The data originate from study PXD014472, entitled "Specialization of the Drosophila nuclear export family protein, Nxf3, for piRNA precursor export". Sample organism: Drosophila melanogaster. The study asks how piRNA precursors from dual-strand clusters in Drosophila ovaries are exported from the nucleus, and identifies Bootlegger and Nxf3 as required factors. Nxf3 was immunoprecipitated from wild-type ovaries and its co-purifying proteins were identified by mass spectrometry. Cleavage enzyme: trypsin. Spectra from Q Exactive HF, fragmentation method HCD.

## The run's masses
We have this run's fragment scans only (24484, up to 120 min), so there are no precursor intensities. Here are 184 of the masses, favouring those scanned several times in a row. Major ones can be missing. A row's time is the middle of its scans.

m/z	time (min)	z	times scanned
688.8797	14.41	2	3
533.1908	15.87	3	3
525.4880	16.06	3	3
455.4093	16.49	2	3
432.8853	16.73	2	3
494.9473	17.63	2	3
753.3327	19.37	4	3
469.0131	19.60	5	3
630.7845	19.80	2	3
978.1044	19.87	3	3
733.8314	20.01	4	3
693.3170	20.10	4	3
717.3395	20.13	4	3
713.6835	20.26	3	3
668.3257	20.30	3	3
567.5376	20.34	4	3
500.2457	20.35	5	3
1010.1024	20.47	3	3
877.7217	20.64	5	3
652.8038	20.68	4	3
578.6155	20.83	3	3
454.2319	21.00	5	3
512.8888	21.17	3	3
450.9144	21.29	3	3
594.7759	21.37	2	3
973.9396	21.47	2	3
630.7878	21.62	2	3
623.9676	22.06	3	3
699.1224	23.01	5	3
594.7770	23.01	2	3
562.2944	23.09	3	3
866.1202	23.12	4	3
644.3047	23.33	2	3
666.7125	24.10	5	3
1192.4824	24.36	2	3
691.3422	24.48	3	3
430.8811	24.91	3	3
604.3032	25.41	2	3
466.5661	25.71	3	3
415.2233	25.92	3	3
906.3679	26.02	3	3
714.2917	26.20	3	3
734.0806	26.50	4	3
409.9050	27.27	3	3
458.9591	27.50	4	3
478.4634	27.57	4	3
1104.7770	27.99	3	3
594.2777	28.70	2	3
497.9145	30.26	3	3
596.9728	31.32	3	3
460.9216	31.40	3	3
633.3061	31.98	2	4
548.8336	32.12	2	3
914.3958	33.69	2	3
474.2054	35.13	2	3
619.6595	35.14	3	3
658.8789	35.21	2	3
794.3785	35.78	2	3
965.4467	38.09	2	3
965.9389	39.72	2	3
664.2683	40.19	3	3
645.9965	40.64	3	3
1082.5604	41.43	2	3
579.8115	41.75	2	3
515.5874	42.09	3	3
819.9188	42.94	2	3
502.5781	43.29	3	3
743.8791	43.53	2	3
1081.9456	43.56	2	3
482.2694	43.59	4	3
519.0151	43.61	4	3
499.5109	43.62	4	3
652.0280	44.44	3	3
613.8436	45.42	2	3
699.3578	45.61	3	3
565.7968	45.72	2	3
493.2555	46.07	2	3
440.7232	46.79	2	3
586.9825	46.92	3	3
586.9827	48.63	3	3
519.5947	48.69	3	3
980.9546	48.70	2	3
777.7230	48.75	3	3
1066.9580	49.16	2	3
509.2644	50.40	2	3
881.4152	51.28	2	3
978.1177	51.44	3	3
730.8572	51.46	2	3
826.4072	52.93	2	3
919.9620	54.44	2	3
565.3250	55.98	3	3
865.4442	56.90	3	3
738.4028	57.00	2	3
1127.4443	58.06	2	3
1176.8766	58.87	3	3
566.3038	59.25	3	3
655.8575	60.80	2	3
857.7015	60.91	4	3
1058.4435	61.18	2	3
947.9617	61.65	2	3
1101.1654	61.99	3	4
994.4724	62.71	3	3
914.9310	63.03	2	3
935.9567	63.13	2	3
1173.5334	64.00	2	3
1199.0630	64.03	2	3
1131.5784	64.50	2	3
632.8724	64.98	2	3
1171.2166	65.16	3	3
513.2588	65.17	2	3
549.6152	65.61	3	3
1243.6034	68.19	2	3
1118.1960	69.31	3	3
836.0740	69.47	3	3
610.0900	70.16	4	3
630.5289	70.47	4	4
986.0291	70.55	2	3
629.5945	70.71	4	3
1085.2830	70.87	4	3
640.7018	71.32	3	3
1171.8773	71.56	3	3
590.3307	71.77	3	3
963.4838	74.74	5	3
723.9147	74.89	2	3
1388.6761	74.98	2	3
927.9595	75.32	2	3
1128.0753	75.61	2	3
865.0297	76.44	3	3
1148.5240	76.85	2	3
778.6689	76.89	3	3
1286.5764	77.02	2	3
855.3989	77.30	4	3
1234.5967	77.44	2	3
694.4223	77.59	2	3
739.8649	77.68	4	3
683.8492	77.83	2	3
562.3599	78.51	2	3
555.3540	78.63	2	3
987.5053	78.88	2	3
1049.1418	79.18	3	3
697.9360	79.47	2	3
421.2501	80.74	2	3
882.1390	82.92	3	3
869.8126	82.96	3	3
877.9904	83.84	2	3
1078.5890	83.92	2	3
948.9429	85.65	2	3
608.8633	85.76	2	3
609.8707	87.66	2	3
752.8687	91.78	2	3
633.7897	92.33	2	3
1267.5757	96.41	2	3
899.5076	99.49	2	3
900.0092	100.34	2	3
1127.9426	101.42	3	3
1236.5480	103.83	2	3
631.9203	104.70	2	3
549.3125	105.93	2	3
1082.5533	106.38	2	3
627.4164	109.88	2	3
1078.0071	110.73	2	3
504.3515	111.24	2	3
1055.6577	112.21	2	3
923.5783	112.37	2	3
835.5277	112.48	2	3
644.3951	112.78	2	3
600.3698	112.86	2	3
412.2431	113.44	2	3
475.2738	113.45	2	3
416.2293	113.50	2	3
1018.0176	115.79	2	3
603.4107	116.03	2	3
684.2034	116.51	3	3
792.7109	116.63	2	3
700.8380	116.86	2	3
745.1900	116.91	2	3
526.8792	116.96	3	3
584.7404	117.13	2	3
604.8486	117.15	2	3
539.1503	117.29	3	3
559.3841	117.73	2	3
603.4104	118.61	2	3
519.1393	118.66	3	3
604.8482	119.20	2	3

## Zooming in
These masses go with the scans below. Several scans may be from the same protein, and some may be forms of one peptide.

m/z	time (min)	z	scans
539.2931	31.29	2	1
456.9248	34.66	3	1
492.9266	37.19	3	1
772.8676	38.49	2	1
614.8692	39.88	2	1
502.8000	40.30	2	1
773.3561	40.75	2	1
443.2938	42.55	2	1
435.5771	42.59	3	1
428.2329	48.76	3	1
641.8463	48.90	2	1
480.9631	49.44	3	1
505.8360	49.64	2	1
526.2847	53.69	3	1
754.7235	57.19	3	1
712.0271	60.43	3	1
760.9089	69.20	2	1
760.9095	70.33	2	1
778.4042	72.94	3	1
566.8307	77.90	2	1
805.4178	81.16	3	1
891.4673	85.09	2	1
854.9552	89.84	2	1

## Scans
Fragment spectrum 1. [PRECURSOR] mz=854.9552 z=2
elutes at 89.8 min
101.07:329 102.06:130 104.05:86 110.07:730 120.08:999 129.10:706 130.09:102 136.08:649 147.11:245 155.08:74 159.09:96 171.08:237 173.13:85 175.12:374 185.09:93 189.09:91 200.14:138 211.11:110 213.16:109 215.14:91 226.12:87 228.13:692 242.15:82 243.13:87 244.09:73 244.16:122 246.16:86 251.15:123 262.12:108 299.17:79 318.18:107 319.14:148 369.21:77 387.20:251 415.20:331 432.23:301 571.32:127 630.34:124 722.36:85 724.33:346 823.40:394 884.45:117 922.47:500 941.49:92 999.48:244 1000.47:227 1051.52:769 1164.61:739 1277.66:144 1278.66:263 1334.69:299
Candidates:
* LNFGLLEVVYEWAR	99%
Assignments:
102.06  imm(E)
120.08  imm(F)
136.08  imm(Y)
159.09  imm(W)
175.12  y1
200.14  a2
211.11  b2-NH3
215.14  int LE-CO
228.13  b2
243.13  int LE
246.16  y2
262.12  int NF
318.18  int FGL
319.14  int NFG
415.20  b4-NH3
432.23  b4
630.34  y10-H2O++
724.33  y5
823.40  y6
922.47  y7
1051.52  y8
1164.61  y9
1277.66  b11
1334.69  y11

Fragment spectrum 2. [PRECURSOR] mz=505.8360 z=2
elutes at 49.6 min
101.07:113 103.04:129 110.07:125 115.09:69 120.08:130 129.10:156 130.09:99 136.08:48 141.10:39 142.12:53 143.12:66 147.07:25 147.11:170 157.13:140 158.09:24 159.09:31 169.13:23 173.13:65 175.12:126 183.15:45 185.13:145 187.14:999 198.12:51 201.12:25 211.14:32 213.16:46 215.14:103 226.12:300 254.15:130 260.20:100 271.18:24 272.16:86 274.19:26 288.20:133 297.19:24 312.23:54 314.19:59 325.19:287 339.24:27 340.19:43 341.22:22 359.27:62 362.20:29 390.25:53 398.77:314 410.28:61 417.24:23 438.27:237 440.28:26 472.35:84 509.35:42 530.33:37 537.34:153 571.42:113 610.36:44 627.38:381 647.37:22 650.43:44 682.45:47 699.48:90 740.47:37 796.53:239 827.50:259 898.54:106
Candidates:
* TIPQVLVLK	99%
Assignments:
101.07  imm(Q)
129.10  y1-H2O
130.09  y1-NH3
147.11  y1
187.14  a2
215.14  b2
260.20  y2
312.23  int VLV
325.19  int PQV
341.22  int QVL
359.27  y3
390.25  y7-NH3++
398.77  y7++
438.27  int IPQV
440.28  int QVLV
472.35  y4
537.34  int PQVLV
571.42  y5
682.45  y6-NH3
699.48  y6
796.53  y7

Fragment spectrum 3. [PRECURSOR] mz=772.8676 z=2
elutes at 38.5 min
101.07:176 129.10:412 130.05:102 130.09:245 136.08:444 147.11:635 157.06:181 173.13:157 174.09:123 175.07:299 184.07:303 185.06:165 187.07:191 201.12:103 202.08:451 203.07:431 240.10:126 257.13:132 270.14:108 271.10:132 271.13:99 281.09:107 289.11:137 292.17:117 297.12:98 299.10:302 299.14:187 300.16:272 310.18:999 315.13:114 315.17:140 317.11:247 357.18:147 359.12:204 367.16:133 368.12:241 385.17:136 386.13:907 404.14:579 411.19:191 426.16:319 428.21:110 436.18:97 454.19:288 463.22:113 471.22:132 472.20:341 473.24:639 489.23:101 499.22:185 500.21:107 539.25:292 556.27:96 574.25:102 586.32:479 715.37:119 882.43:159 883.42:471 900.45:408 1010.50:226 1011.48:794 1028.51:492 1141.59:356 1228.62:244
Candidates:
* DSNSLQQGELYYK	99%
Assignments:
101.07  imm(Q)
129.10  y1-H2O
130.09  y1-NH3
136.08  imm(Y)
147.11  y1
173.13  int SL-CO
174.09  int SN-CO
175.07  a2
184.07  int SN-H2O
185.06  b2-H2O
187.07  int GE
201.12  int SL
202.08  int SN
203.07  b2
257.13  int QQ
289.11  a3
292.17  y2-H2O
297.12  int QGE-H2O
299.10  b3-H2O
300.16  int GEL
310.18  y2
315.13  int QGE
315.17  int NSL
317.11  b3
386.13  b4-H2O
404.14  b4
428.21  int QGEL
463.22  int GELY
473.24  y3
499.22  b5-H2O
586.32  y4
715.37  y5
882.43  y7-H2O
883.42  y7-NH3
900.45  y7
1010.50  y8-H2O
1011.48  y8-NH3
1028.51  y8
1141.59  y9
1228.62  y10

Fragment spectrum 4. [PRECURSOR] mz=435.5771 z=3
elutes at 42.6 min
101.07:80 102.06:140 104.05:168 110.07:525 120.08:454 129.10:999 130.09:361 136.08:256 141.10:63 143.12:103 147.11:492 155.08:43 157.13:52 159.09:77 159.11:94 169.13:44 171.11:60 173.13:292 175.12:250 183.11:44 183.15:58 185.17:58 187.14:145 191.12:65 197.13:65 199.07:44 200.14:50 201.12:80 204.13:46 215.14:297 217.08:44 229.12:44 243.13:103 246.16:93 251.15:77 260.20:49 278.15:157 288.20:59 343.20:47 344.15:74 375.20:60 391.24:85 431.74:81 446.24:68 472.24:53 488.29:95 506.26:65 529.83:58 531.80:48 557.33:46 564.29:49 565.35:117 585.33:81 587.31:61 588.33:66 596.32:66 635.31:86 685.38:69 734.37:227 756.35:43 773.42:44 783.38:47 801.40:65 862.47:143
Candidates:
* IESIKVEDIMK	99%
Assignments:
102.06  imm(E)
104.05  imm(M)
129.10  y1-H2O
130.09  y1-NH3
147.11  y1
215.14  a2
243.13  b2
278.15  y2
344.15  int VED
391.24  y3
431.74  y7++
472.24  int KVED
488.29  y8++
506.26  y4
531.80  y9++
587.31  y10-H2O++
596.32  y10++
635.31  y5
734.37  y6
862.47  y7

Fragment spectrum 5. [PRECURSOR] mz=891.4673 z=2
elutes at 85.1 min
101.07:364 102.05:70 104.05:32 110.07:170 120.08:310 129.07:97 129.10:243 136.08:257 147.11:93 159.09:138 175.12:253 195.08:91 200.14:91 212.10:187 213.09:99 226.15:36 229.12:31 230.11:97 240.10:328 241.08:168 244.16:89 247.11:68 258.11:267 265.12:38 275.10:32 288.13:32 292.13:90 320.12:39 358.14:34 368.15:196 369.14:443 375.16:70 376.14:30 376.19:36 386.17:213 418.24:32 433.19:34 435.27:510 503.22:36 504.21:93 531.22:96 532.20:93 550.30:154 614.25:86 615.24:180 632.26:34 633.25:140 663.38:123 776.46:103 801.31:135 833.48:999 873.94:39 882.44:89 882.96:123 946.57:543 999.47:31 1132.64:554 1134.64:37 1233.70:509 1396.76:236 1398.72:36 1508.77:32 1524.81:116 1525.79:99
Candidates:
* QEQYTWIGLIDFLR	99%
Assignments:
101.07  a1
102.05  imm(E)
120.08  imm(F)
136.08  imm(Y)
159.09  imm(W)
175.12  y1
229.12  int ID
230.11  a2
240.10  b2-H2O
241.08  b2-NH3
247.11  int YT-H2O
258.11  b2
265.12  int YT
288.13  int TW
292.13  int QY
368.15  b3-H2O
369.14  b3-NH3
376.19  int IDF
386.17  b3
418.24  y3-NH3
435.27  y3
531.22  b4-H2O
532.20  b4-NH3
550.30  y4
632.26  b5-H2O
633.25  b5-NH3
663.38  y5
776.46  y6
833.48  y7
946.57  y8
1132.64  y9
1233.70  y10
1396.76  y11
1524.81  y12

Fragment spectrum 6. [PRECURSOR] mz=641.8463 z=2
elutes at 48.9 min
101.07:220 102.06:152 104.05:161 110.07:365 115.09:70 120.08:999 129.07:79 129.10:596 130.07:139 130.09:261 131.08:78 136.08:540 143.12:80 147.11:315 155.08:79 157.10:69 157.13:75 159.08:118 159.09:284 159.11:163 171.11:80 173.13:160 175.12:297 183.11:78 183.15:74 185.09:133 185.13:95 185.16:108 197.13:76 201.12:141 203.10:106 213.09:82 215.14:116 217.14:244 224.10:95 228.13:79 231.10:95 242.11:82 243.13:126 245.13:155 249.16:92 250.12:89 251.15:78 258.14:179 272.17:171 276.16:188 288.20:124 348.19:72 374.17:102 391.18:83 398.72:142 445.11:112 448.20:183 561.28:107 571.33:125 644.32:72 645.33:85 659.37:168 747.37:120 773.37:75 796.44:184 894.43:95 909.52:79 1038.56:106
Candidates:
* MLEIHIEELR	99%
Assignments:
102.06  imm(E)
104.05  imm(M)
110.07  imm(H)
175.12  y1
217.14  a2
245.13  b2
288.20  y2
374.17  b3
398.72  y6++
659.37  y5
796.44  y6
909.52  y7
1038.56  y8

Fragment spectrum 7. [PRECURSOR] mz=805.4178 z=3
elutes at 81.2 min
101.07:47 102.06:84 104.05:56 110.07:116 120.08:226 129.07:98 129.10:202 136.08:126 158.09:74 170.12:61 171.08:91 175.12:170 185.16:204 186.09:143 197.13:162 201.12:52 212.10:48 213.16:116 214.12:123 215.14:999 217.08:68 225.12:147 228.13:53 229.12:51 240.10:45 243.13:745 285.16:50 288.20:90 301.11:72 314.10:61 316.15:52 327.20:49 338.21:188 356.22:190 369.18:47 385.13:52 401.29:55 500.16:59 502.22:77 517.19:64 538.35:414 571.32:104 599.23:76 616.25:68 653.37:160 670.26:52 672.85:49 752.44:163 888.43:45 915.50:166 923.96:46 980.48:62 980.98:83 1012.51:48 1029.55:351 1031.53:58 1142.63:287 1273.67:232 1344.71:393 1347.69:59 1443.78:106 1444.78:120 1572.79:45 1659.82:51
Candidates:
* EIIVNADSEVAMLNYVDHLLR	99%
Assignments:
102.06  a1
104.05  imm(M)
110.07  imm(H)
136.08  imm(Y)
158.09  y1-NH3
175.12  y1
185.16  int IV-CO
186.09  int NA
201.12  int EV-CO
213.16  int IV
214.12  int VN
215.14  a2
217.08  int SE
225.12  b2-H2O
228.13  int LN
229.12  int EV
243.13  b2
285.16  int VNA
288.20  y2
301.11  int NAD
316.15  int SEV
327.20  int IVN
338.21  b3-H2O
356.22  b3
401.29  y3
538.35  y4
653.37  y5
672.85  y11++
752.44  y6
915.50  y7
980.48  y17++
980.98  y17++ M+1
1012.51  y8-NH3
1029.55  y8
1142.63  y9
1273.67  y10
1344.71  y11
1443.78  y12
1444.78  y12 M+1

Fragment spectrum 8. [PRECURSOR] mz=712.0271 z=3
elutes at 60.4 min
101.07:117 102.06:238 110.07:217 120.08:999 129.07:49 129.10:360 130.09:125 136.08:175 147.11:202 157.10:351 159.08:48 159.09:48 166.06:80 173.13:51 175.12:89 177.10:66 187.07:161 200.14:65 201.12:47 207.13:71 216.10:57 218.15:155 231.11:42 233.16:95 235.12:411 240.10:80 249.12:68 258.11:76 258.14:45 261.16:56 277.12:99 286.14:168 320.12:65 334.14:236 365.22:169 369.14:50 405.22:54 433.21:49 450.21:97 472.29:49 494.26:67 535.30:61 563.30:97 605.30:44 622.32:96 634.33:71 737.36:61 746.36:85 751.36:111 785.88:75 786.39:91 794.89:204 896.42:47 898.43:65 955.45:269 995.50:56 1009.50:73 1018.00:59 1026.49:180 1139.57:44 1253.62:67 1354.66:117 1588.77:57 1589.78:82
Candidates:
* VGEFLPHTNIAGFEQEFAK	99%
Assignments:
101.07  imm(Q)
102.06  imm(E)
110.07  imm(H)
120.08  imm(F)
129.07  int AG
129.10  a2
130.09  y1-NH3
147.11  y1
157.10  b2
159.08  int GE-CO
187.07  int GE
200.14  y2-H2O
201.12  y2-NH3
207.13  int PH-CO
216.10  int TN
218.15  y2
233.16  int FL-CO
235.12  int PH
240.10  int EQ-H2O
249.12  int EF-CO
258.11  int EQ
258.14  a3
261.16  int FL
277.12  int EF
286.14  b3
334.14  int GEF
365.22  y3
433.21  b4
450.21  int PHTN
494.26  y4
563.30  int PHTNI
605.30  y5-NH3
622.32  y5
634.33  int PHTNIA
737.36  y13-H2O++
746.36  y13++
751.36  y6
785.88  y14-H2O++
786.39  y14-H2O++ M+1
794.89  y14++
898.43  y7
955.45  y8
995.50  b9
1018.00  y18++
1026.49  y9
1139.57  y10
1253.62  y11
1354.66  y12
1588.77  y14
1589.78  y14 M+1

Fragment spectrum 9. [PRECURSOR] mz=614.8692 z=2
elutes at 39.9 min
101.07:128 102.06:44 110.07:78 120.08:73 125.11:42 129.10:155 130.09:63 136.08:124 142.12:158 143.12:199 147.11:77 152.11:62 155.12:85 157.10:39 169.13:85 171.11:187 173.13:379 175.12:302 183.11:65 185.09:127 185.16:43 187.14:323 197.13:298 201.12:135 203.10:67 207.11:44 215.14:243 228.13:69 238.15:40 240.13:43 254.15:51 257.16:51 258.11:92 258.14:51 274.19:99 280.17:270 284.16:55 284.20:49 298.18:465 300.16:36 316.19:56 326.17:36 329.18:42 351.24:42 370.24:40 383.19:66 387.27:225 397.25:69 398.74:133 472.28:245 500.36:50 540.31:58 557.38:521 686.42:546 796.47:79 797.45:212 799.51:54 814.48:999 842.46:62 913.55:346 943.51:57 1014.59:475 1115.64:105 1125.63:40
Candidates:
* LTTVQEGIIVR	99%
Assignments:
101.07  imm(Q)
102.06  imm(E)
143.12  int GI-CO
171.11  int GI
173.13  int TV-CO
175.12  y1
183.11  int TV-H2O
185.09  int TT-H2O
187.14  a2
197.13  b2-H2O
201.12  int TV
203.10  int TT
215.14  b2
228.13  int VQ
257.16  y2-NH3
258.11  int QE
274.19  y2
284.20  int GII
298.18  b3-H2O
300.16  int EGI
316.19  b3
329.18  int TVQ
370.24  y3-NH3
387.27  y3
397.25  b4-H2O
398.74  y7-H2O++
500.36  y4
557.38  y5
686.42  y6
796.47  y7-H2O
797.45  y7-NH3
814.48  y7
842.46  b8
913.55  y8
1014.59  y9
1115.64  y10

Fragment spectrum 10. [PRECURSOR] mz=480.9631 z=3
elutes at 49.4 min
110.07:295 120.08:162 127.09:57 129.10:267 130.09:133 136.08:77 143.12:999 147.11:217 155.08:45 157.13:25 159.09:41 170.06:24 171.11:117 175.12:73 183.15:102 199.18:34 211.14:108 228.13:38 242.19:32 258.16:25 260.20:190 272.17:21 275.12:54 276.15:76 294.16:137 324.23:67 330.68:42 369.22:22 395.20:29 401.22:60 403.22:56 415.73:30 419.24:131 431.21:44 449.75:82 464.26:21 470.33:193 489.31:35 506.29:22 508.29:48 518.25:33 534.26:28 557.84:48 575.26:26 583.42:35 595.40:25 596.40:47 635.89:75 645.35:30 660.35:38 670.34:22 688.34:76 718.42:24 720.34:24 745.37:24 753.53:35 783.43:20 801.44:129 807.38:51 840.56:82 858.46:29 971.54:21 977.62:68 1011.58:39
Candidates:
* GIGVHHSGILPILK	99%
Assignments:
110.07  imm(H)
129.10  y1-H2O
130.09  y1-NH3
143.12  a2
147.11  y1
171.11  b2
183.15  int LP-CO
211.14  int LP
228.13  b3
242.19  y2-H2O
260.20  y2
275.12  int HH
294.16  int GVH
324.23  int ILP
395.20  int HSGI
431.21  int GVHH
464.26  b5
470.33  y4
489.31  y9++
557.84  y10++
583.42  y5
635.89  y12++
670.34  b7-H2O
745.37  b8
753.53  y7
840.56  y8
858.46  b9
971.54  b10
977.62  y9

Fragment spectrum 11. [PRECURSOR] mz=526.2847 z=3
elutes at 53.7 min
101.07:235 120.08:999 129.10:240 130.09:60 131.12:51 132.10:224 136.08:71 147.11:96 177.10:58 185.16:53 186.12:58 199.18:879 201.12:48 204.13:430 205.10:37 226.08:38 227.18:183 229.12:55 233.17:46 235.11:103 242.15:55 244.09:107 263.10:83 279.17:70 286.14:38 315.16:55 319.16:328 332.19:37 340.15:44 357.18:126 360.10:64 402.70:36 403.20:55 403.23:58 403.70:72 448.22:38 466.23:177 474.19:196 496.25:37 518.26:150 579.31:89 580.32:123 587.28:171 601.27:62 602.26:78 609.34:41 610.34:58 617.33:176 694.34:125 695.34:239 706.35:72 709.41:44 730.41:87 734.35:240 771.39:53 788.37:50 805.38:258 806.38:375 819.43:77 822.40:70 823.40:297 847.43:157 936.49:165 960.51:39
Candidates:
* SRDDIFLLVDAQGK	99%
Assignments:
101.07  imm(Q)
120.08  imm(F)
129.10  y1-H2O
130.09  y1-NH3
147.11  y1
186.12  y2-H2O
204.13  y2
286.14  int VDA
315.16  y3-NH3
332.19  y3
403.23  y4
474.19  b4
518.26  y5
587.28  b5
617.33  y6
706.35  a6
730.41  y7
734.35  b6
819.43  a7
847.43  b7
960.51  b8

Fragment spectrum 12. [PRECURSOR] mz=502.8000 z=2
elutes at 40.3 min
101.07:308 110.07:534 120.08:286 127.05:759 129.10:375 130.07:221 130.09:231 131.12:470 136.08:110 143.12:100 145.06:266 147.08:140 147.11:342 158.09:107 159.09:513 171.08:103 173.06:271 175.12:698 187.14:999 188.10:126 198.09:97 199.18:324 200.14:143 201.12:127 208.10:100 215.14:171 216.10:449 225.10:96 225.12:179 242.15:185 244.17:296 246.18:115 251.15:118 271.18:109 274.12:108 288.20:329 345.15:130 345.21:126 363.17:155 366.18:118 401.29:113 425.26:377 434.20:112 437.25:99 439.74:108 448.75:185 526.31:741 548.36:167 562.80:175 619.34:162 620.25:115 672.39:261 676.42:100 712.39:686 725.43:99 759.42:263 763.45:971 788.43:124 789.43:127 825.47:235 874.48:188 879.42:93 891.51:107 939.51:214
Candidates:
* LQSQFILR	99%
Assignments:
101.07  imm(Q)
120.08  imm(F)
158.09  y1-NH3
175.12  y1
225.12  b2-NH3
242.15  b2
271.18  y2-NH3
288.20  y2
345.15  int SQF-H2O
363.17  int SQF
401.29  y3
437.25  y7-H2O++
548.36  y4
676.42  y5
763.45  y6
874.48  y7-NH3
891.51  y7

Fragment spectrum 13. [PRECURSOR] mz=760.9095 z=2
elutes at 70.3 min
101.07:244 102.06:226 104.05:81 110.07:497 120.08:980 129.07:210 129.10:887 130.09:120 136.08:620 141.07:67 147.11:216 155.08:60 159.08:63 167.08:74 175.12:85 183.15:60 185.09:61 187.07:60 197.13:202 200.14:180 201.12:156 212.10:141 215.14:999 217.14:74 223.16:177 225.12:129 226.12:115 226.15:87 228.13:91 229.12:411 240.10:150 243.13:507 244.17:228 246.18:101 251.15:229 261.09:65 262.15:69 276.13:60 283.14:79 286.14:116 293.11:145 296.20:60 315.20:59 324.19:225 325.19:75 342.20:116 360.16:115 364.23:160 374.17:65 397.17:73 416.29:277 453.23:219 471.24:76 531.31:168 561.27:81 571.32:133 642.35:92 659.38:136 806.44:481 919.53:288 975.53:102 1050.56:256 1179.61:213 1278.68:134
Candidates:
* EIVEMLFQN[Deamidated]GLVK	99%
Assignments:
101.07  imm(Q)
102.06  a1
104.05  imm(M)
120.08  imm(F)
129.10  y1-H2O
130.09  y1-NH3
147.11  y1
201.12  int VE-CO
215.14  a2
225.12  b2-H2O
229.12  int VE
243.13  b2
246.18  y2
261.09  int EM
276.13  int FQ
286.14  int N[Deamidated]GL
324.19  b3-H2O
342.20  b3
360.16  int VEM
374.17  int EML
416.29  y4
453.23  b4-H2O
471.24  b4
531.31  y5
642.35  y6-NH3
659.38  y6
806.44  y7
919.53  y8
1050.56  y9
1179.61  y10
1278.68  y11

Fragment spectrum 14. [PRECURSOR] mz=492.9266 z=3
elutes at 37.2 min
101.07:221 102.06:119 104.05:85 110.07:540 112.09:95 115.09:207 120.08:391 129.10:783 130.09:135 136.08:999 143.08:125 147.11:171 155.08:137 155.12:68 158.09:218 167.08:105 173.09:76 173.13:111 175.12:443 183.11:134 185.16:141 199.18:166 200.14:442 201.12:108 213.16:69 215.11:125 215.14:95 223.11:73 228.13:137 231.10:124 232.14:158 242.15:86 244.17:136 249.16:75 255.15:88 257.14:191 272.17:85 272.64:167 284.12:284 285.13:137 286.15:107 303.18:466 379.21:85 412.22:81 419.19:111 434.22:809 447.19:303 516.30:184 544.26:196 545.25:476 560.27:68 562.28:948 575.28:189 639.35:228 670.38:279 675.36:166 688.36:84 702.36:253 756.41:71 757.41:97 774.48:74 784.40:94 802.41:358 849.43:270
Candidates:
* NLKPGEYIQMAGR	99%
Assignments:
101.07  imm(Q)
102.06  imm(E)
104.05  imm(M)
112.09  imm(R-NH3)
136.08  imm(Y)
155.08  int PG
158.09  y1-NH3
175.12  y1
200.14  a2
215.11  y2-NH3
228.13  b2
232.14  y2
242.15  int IQ
284.12  int PGE
286.15  y3-NH3
303.18  y3
412.22  int KPGE
434.22  y4
447.19  int PGEY
545.25  y5-NH3
560.27  int PGEYI
562.28  y5
639.35  b6
675.36  y6
784.40  b7-H2O
802.41  b7

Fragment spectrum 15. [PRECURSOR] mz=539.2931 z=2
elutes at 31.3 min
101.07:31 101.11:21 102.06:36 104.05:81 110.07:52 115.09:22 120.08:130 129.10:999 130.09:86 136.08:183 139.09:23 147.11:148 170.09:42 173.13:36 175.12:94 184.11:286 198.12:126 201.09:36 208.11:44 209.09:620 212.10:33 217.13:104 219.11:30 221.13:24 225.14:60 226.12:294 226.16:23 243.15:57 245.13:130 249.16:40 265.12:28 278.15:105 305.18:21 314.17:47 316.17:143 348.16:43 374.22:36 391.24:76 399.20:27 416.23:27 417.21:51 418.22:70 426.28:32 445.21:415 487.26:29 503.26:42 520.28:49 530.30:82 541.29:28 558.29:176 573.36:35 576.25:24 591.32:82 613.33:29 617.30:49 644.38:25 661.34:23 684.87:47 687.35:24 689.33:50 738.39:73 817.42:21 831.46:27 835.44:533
Candidates:
* NKPFAEIMK	99%
Assignments:
101.11  imm(K)
102.06  imm(E)
104.05  imm(M)
120.08  imm(F)
129.10  y1-H2O
130.09  y1-NH3
147.11  y1
225.14  b2-H2O
226.12  b2-NH3
243.15  b2
278.15  y2
314.17  int AEI
316.17  int PFA
348.16  int FAE
374.22  y3-NH3
391.24  y3
418.22  y7++
445.21  int PFAE
487.26  b4
503.26  y4-NH3
520.28  y4
558.29  int PFAEI
591.32  y5
687.35  b6
689.33  int PFAEIM
738.39  y6
817.42  y7-H2O
835.44  y7

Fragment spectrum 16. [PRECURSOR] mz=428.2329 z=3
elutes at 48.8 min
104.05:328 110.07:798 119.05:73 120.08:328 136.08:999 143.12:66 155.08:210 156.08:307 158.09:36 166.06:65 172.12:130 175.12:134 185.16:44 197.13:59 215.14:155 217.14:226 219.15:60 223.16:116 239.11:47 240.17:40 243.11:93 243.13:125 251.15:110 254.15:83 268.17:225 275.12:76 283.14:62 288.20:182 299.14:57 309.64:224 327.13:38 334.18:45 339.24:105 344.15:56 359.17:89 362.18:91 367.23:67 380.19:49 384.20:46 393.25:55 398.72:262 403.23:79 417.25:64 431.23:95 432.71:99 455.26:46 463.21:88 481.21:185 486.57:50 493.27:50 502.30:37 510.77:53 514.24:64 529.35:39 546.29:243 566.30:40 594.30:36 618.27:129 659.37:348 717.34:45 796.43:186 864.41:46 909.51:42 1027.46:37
The same neutral mass as scan 6, at another charge and at about the same time. The peaks in common include scan 6's y1, y2, y5, y6, y6++ and y7.
Candidates:
* MLEIHIEELR	99%
Assignments:
104.05  imm(M)
110.07  imm(H)
158.09  y1-NH3
175.12  y1
217.14  a2
288.20  y2
362.18  int EIH-H2O
380.19  int EIH
398.72  y6++
417.25  y3
455.26  y7++
493.27  int LEIH
510.77  y8-H2O++
546.29  y4
659.37  y5
796.43  y6
909.51  y7

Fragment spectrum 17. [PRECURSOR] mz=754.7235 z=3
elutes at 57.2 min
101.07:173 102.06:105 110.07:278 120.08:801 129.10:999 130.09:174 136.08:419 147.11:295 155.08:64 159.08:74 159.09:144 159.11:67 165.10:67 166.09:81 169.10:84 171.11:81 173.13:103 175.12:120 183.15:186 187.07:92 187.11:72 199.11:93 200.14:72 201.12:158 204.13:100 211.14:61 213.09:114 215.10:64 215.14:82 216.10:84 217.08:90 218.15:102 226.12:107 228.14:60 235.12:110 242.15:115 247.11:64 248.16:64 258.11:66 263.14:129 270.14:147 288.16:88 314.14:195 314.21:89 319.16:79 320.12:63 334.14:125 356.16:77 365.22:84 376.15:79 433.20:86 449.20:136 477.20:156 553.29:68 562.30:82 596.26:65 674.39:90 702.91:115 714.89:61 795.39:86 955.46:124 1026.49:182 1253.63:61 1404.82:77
Against scan 8, the neutral mass is about 128.09 Da heavier. The peaks in common include scan 8's y1, y2, y3, y8, y9 and y11.
Candidates:
* KVGEFLPHTNIAGFEQEFAK	90%
Assignments:
101.07  imm(Q)
102.06  imm(E)
110.07  imm(H)
120.08  imm(F)
129.10  y1-H2O
130.09  y1-NH3
147.11  y1
199.11  b4-NH3++
200.14  y2-H2O
201.12  y2-NH3
211.14  b2-NH3
218.15  y2
242.15  int IAG
334.14  int GEF
365.22  y3
553.29  b10-H2O++
562.30  b10++
674.39  b6
955.46  y8
1026.49  y9
1253.63  y11

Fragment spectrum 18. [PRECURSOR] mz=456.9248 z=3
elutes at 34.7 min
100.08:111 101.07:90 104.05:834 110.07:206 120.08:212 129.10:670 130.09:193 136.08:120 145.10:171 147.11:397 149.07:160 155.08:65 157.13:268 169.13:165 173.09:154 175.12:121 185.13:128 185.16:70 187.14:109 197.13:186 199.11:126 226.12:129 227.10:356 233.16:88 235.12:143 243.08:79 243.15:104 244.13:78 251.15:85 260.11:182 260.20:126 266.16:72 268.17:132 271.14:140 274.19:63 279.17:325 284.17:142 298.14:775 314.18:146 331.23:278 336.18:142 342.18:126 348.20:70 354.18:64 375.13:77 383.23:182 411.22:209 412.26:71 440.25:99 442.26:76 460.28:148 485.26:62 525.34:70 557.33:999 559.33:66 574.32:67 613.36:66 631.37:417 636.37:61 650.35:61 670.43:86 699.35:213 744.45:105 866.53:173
Candidates:
* MQDKPVIPEALK	99%
Assignments:
101.07  imm(Q)
104.05  imm(M)
129.10  y1-H2O
130.09  y1-NH3
147.11  y1
243.08  b2-NH3
260.11  b2
260.20  y2
279.17  y5++
298.14  int PEA
331.23  y3
375.13  b3
411.22  int IPEA
440.25  int DKPV
442.26  y4-H2O
460.28  y4
557.33  y5
699.35  b6
866.53  y8

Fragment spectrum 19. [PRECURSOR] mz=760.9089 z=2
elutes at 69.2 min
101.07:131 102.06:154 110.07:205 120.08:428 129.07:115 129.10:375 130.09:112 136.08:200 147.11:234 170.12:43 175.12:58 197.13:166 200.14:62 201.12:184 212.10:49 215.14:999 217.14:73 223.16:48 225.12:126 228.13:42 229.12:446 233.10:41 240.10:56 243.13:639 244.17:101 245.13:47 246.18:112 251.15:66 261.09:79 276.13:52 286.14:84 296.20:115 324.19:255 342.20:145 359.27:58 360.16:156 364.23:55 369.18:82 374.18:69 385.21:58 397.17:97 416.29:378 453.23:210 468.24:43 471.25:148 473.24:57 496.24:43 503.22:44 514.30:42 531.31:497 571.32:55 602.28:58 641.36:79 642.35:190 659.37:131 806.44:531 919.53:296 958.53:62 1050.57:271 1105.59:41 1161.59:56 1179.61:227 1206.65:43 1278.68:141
The same precursor as scan 13. Shared peaks include that scan's y4, y5, y6, y7, y8, y9, y10 and y11.
Candidates:
* EIVEMLFQN[Deamidated]GLVK	99%
Assignments:
101.07  imm(Q)
102.06  a1
120.08  imm(F)
129.10  y1-H2O
130.09  y1-NH3
147.11  y1
201.12  int VE-CO
215.14  a2
217.14  int ML-CO
225.12  b2-H2O
229.12  int VE
233.10  int EM-CO
243.13  b2
245.13  int ML
246.18  y2
261.09  int EM
276.13  int FQ
286.14  int N[Deamidated]GL
324.19  b3-H2O
342.20  b3
359.27  y3
360.16  int VEM
374.18  int EML
385.21  int N[Deamidated]GLV
416.29  y4
453.23  b4-H2O
471.25  b4
473.24  int IVEM
531.31  y5
602.28  b5
642.35  y6-NH3
659.37  y6
806.44  y7
919.53  y8
1050.57  y9
1161.59  y10-H2O
1179.61  y10
1278.68  y11

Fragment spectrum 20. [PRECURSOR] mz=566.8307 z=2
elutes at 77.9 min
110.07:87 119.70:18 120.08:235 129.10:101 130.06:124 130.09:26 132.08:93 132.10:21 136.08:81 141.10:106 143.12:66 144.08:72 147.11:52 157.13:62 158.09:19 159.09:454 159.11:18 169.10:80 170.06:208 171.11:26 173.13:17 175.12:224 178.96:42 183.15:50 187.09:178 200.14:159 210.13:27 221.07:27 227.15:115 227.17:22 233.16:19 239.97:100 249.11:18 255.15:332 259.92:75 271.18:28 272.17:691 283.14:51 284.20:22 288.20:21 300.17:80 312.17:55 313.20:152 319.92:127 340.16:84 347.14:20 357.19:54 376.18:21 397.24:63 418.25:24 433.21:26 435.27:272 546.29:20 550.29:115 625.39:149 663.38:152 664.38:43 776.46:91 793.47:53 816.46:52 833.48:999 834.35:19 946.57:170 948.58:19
Compared with scan 5, this peptide measures about 649.27 Da lighter. Shared peaks include scan 5's y1, y3, y4, y5, y6, y7 and y8.
Candidates:
* WIGLIDFLR	99%
Assignments:
120.08  imm(F)
143.12  int IG-CO
158.09  y1-NH3
159.09  imm(W)
171.11  int IG
175.12  y1
227.17  int LI
271.18  y2-NH3
272.17  a2
284.20  int IGL
288.20  y2
300.17  b2
357.19  b3
376.18  int IDF
418.25  y3-NH3
435.27  y3
550.29  y4
663.38  y5
776.46  y6
816.46  y7-NH3
833.48  y7
946.57  y8

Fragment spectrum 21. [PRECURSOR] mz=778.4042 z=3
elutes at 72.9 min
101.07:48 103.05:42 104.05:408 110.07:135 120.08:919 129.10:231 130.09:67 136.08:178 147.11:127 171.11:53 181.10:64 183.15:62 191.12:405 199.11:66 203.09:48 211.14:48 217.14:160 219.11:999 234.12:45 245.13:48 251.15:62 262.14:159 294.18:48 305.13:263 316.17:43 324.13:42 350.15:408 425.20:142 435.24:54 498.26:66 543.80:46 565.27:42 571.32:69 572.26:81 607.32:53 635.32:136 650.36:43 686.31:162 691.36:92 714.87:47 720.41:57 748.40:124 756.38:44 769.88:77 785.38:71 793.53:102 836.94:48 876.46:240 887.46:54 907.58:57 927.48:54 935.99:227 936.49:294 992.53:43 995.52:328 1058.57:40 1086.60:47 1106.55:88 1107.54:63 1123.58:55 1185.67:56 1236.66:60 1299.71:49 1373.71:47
Candidates:
* FAMLPTLGEHLQPLVNFYDK	99%
Assignments:
101.07  imm(Q)
104.05  imm(M)
110.07  imm(H)
120.08  imm(F)
129.10  y1-H2O
130.09  y1-NH3
136.08  imm(Y)
147.11  y1
171.11  int LG
181.10  int PT-H2O
183.15  int LP-CO
191.12  a2
199.11  int PT
203.09  int AM
211.14  int LP
217.14  int ML-CO
219.11  b2
245.13  int ML
251.15  int HL
262.14  y2
316.17  int AML
324.13  int GEH
350.15  b3
425.20  y3
498.26  int PTLGE
571.32  int PLVNF
635.32  int PTLGEH
686.31  y5
785.38  y6
836.94  y14++
887.46  y15++
927.48  y16-NH3++
935.99  y16++
936.49  y16++ M+1
992.53  y17++
995.52  y8
1106.55  y9-NH3
1123.58  y9
1236.66  y10
1373.71  y11

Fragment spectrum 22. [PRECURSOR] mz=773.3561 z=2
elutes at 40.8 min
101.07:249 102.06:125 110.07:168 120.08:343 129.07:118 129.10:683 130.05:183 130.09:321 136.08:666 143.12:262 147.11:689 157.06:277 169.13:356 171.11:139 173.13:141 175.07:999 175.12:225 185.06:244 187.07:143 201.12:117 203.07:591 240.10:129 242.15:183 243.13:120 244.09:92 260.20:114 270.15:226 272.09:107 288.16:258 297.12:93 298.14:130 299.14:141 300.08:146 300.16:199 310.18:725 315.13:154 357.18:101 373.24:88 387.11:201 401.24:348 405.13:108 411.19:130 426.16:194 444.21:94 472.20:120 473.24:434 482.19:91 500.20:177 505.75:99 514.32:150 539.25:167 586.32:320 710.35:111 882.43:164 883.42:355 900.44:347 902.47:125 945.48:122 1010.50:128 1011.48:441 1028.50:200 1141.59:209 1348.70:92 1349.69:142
Relative to scan 3, the neutral mass is about 0.98 Da heavier. Shared peaks include that scan's b2, y1, y2, y3, y4, y7, y8 and y9. Moved by the same mass: scan 3's b4 to 405.13.
Candidates:
* DSN[Deamidated]SLQQGELYYK	99%
Assignments:
101.07  imm(Q)
102.06  imm(E)
129.10  y1-H2O
130.09  y1-NH3
136.08  imm(Y)
147.11  y1
173.13  int SL-CO
175.07  a2
185.06  b2-H2O
187.07  int GE
201.12  int SL
203.07  b2
242.15  int LQ
243.13  int EL
297.12  int QGE-H2O
300.08  b3-H2O
300.16  int GEL
310.18  y2
315.13  int QGE
387.11  b4-H2O
405.13  b4
444.21  int N[Deamidated]SLQ
473.24  y3
500.20  b5-H2O
505.75  y8-H2O++
586.32  y4
882.43  y7-H2O
883.42  y7-NH3
900.44  y7
1010.50  y8-H2O
1011.48  y8-NH3
1028.50  y8
1141.59  y9

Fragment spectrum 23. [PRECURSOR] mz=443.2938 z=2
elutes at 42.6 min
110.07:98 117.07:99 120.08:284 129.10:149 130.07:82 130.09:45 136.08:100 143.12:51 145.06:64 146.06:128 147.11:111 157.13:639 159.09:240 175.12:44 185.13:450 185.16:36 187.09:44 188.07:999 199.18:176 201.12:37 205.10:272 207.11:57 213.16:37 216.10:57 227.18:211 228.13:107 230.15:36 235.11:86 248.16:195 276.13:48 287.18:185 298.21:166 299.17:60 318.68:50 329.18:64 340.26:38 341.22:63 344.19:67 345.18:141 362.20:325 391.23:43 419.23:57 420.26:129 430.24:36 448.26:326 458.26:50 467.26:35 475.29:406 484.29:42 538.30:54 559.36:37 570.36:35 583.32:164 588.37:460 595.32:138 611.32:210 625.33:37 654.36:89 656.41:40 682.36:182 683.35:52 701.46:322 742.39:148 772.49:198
Candidates:
* LAILLNTK	99%
Assignments:
129.10  y1-H2O
130.09  y1-NH3
147.11  y1
157.13  a2
185.13  b2
230.15  y2-H2O
248.16  y2
298.21  b3
329.18  int LNT
340.26  int ILL
341.22  int LLN
344.19  y3-H2O
345.18  y3-NH3
362.20  y3
458.26  y4-NH3
475.29  y4
570.36  y5-H2O
588.37  y5
701.46  y6
772.49  y7

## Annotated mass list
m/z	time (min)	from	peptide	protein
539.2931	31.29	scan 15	NKPFAEIMK	tst
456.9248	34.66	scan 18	MQDKPVIPEALK	tst
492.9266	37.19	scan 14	NLKPGEYIQMAGR	tst
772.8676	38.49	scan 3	DSNSLQQGELYYK	tst
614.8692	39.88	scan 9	LTTVQEGIIVR	tst
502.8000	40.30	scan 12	LQSQFILR	tst
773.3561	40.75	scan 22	DSN[Deamidated]SLQQGELYYK	tst
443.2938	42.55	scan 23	LAILLNTK	tst
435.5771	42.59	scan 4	IESIKVEDIMK	tst
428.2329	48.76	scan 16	MLEIHIEELR	tst
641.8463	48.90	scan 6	MLEIHIEELR	tst
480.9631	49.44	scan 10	GIGVHHSGILPILK	tst
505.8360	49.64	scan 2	TIPQVLVLK	tst
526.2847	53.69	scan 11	SRDDIFLLVDAQGK	tst
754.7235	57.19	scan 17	KVGEFLPHTNIAGFEQEFAK	tst
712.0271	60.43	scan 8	VGEFLPHTNIAGFEQEFAK	tst
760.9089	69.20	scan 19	EIVEMLFQN[Deamidated]GLVK	tst
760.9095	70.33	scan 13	EIVEMLFQN[Deamidated]GLVK	tst
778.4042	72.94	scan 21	FAMLPTLGEHLQPLVNFYDK	tst
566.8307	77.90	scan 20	WIGLIDFLR	tst
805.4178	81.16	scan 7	EIIVNADSEVAMLNYVDHLLR	tst
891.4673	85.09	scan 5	QEQYTWIGLIDFLR	tst
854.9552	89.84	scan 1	LNFGLLEVVYEWAR	tst

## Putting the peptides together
- Scans 1, 2, 3, 4, 5, 6, 7, 8, 9, 10, 11, 12, 13, 14, 15, 16, 17, 18, 19, 20, 21, 22 and 23: 20 peptides of Putative helicase Ski2 (tst, Q9BI21). These scans cover residues 451-464, 499-512, 567-575, 581-607, 641-653, 690-697, 707-717, 743-762, 804-811, 833-845, 939-979, 985-994, 1074-1085 and 1115-1148 of its 1197 residues.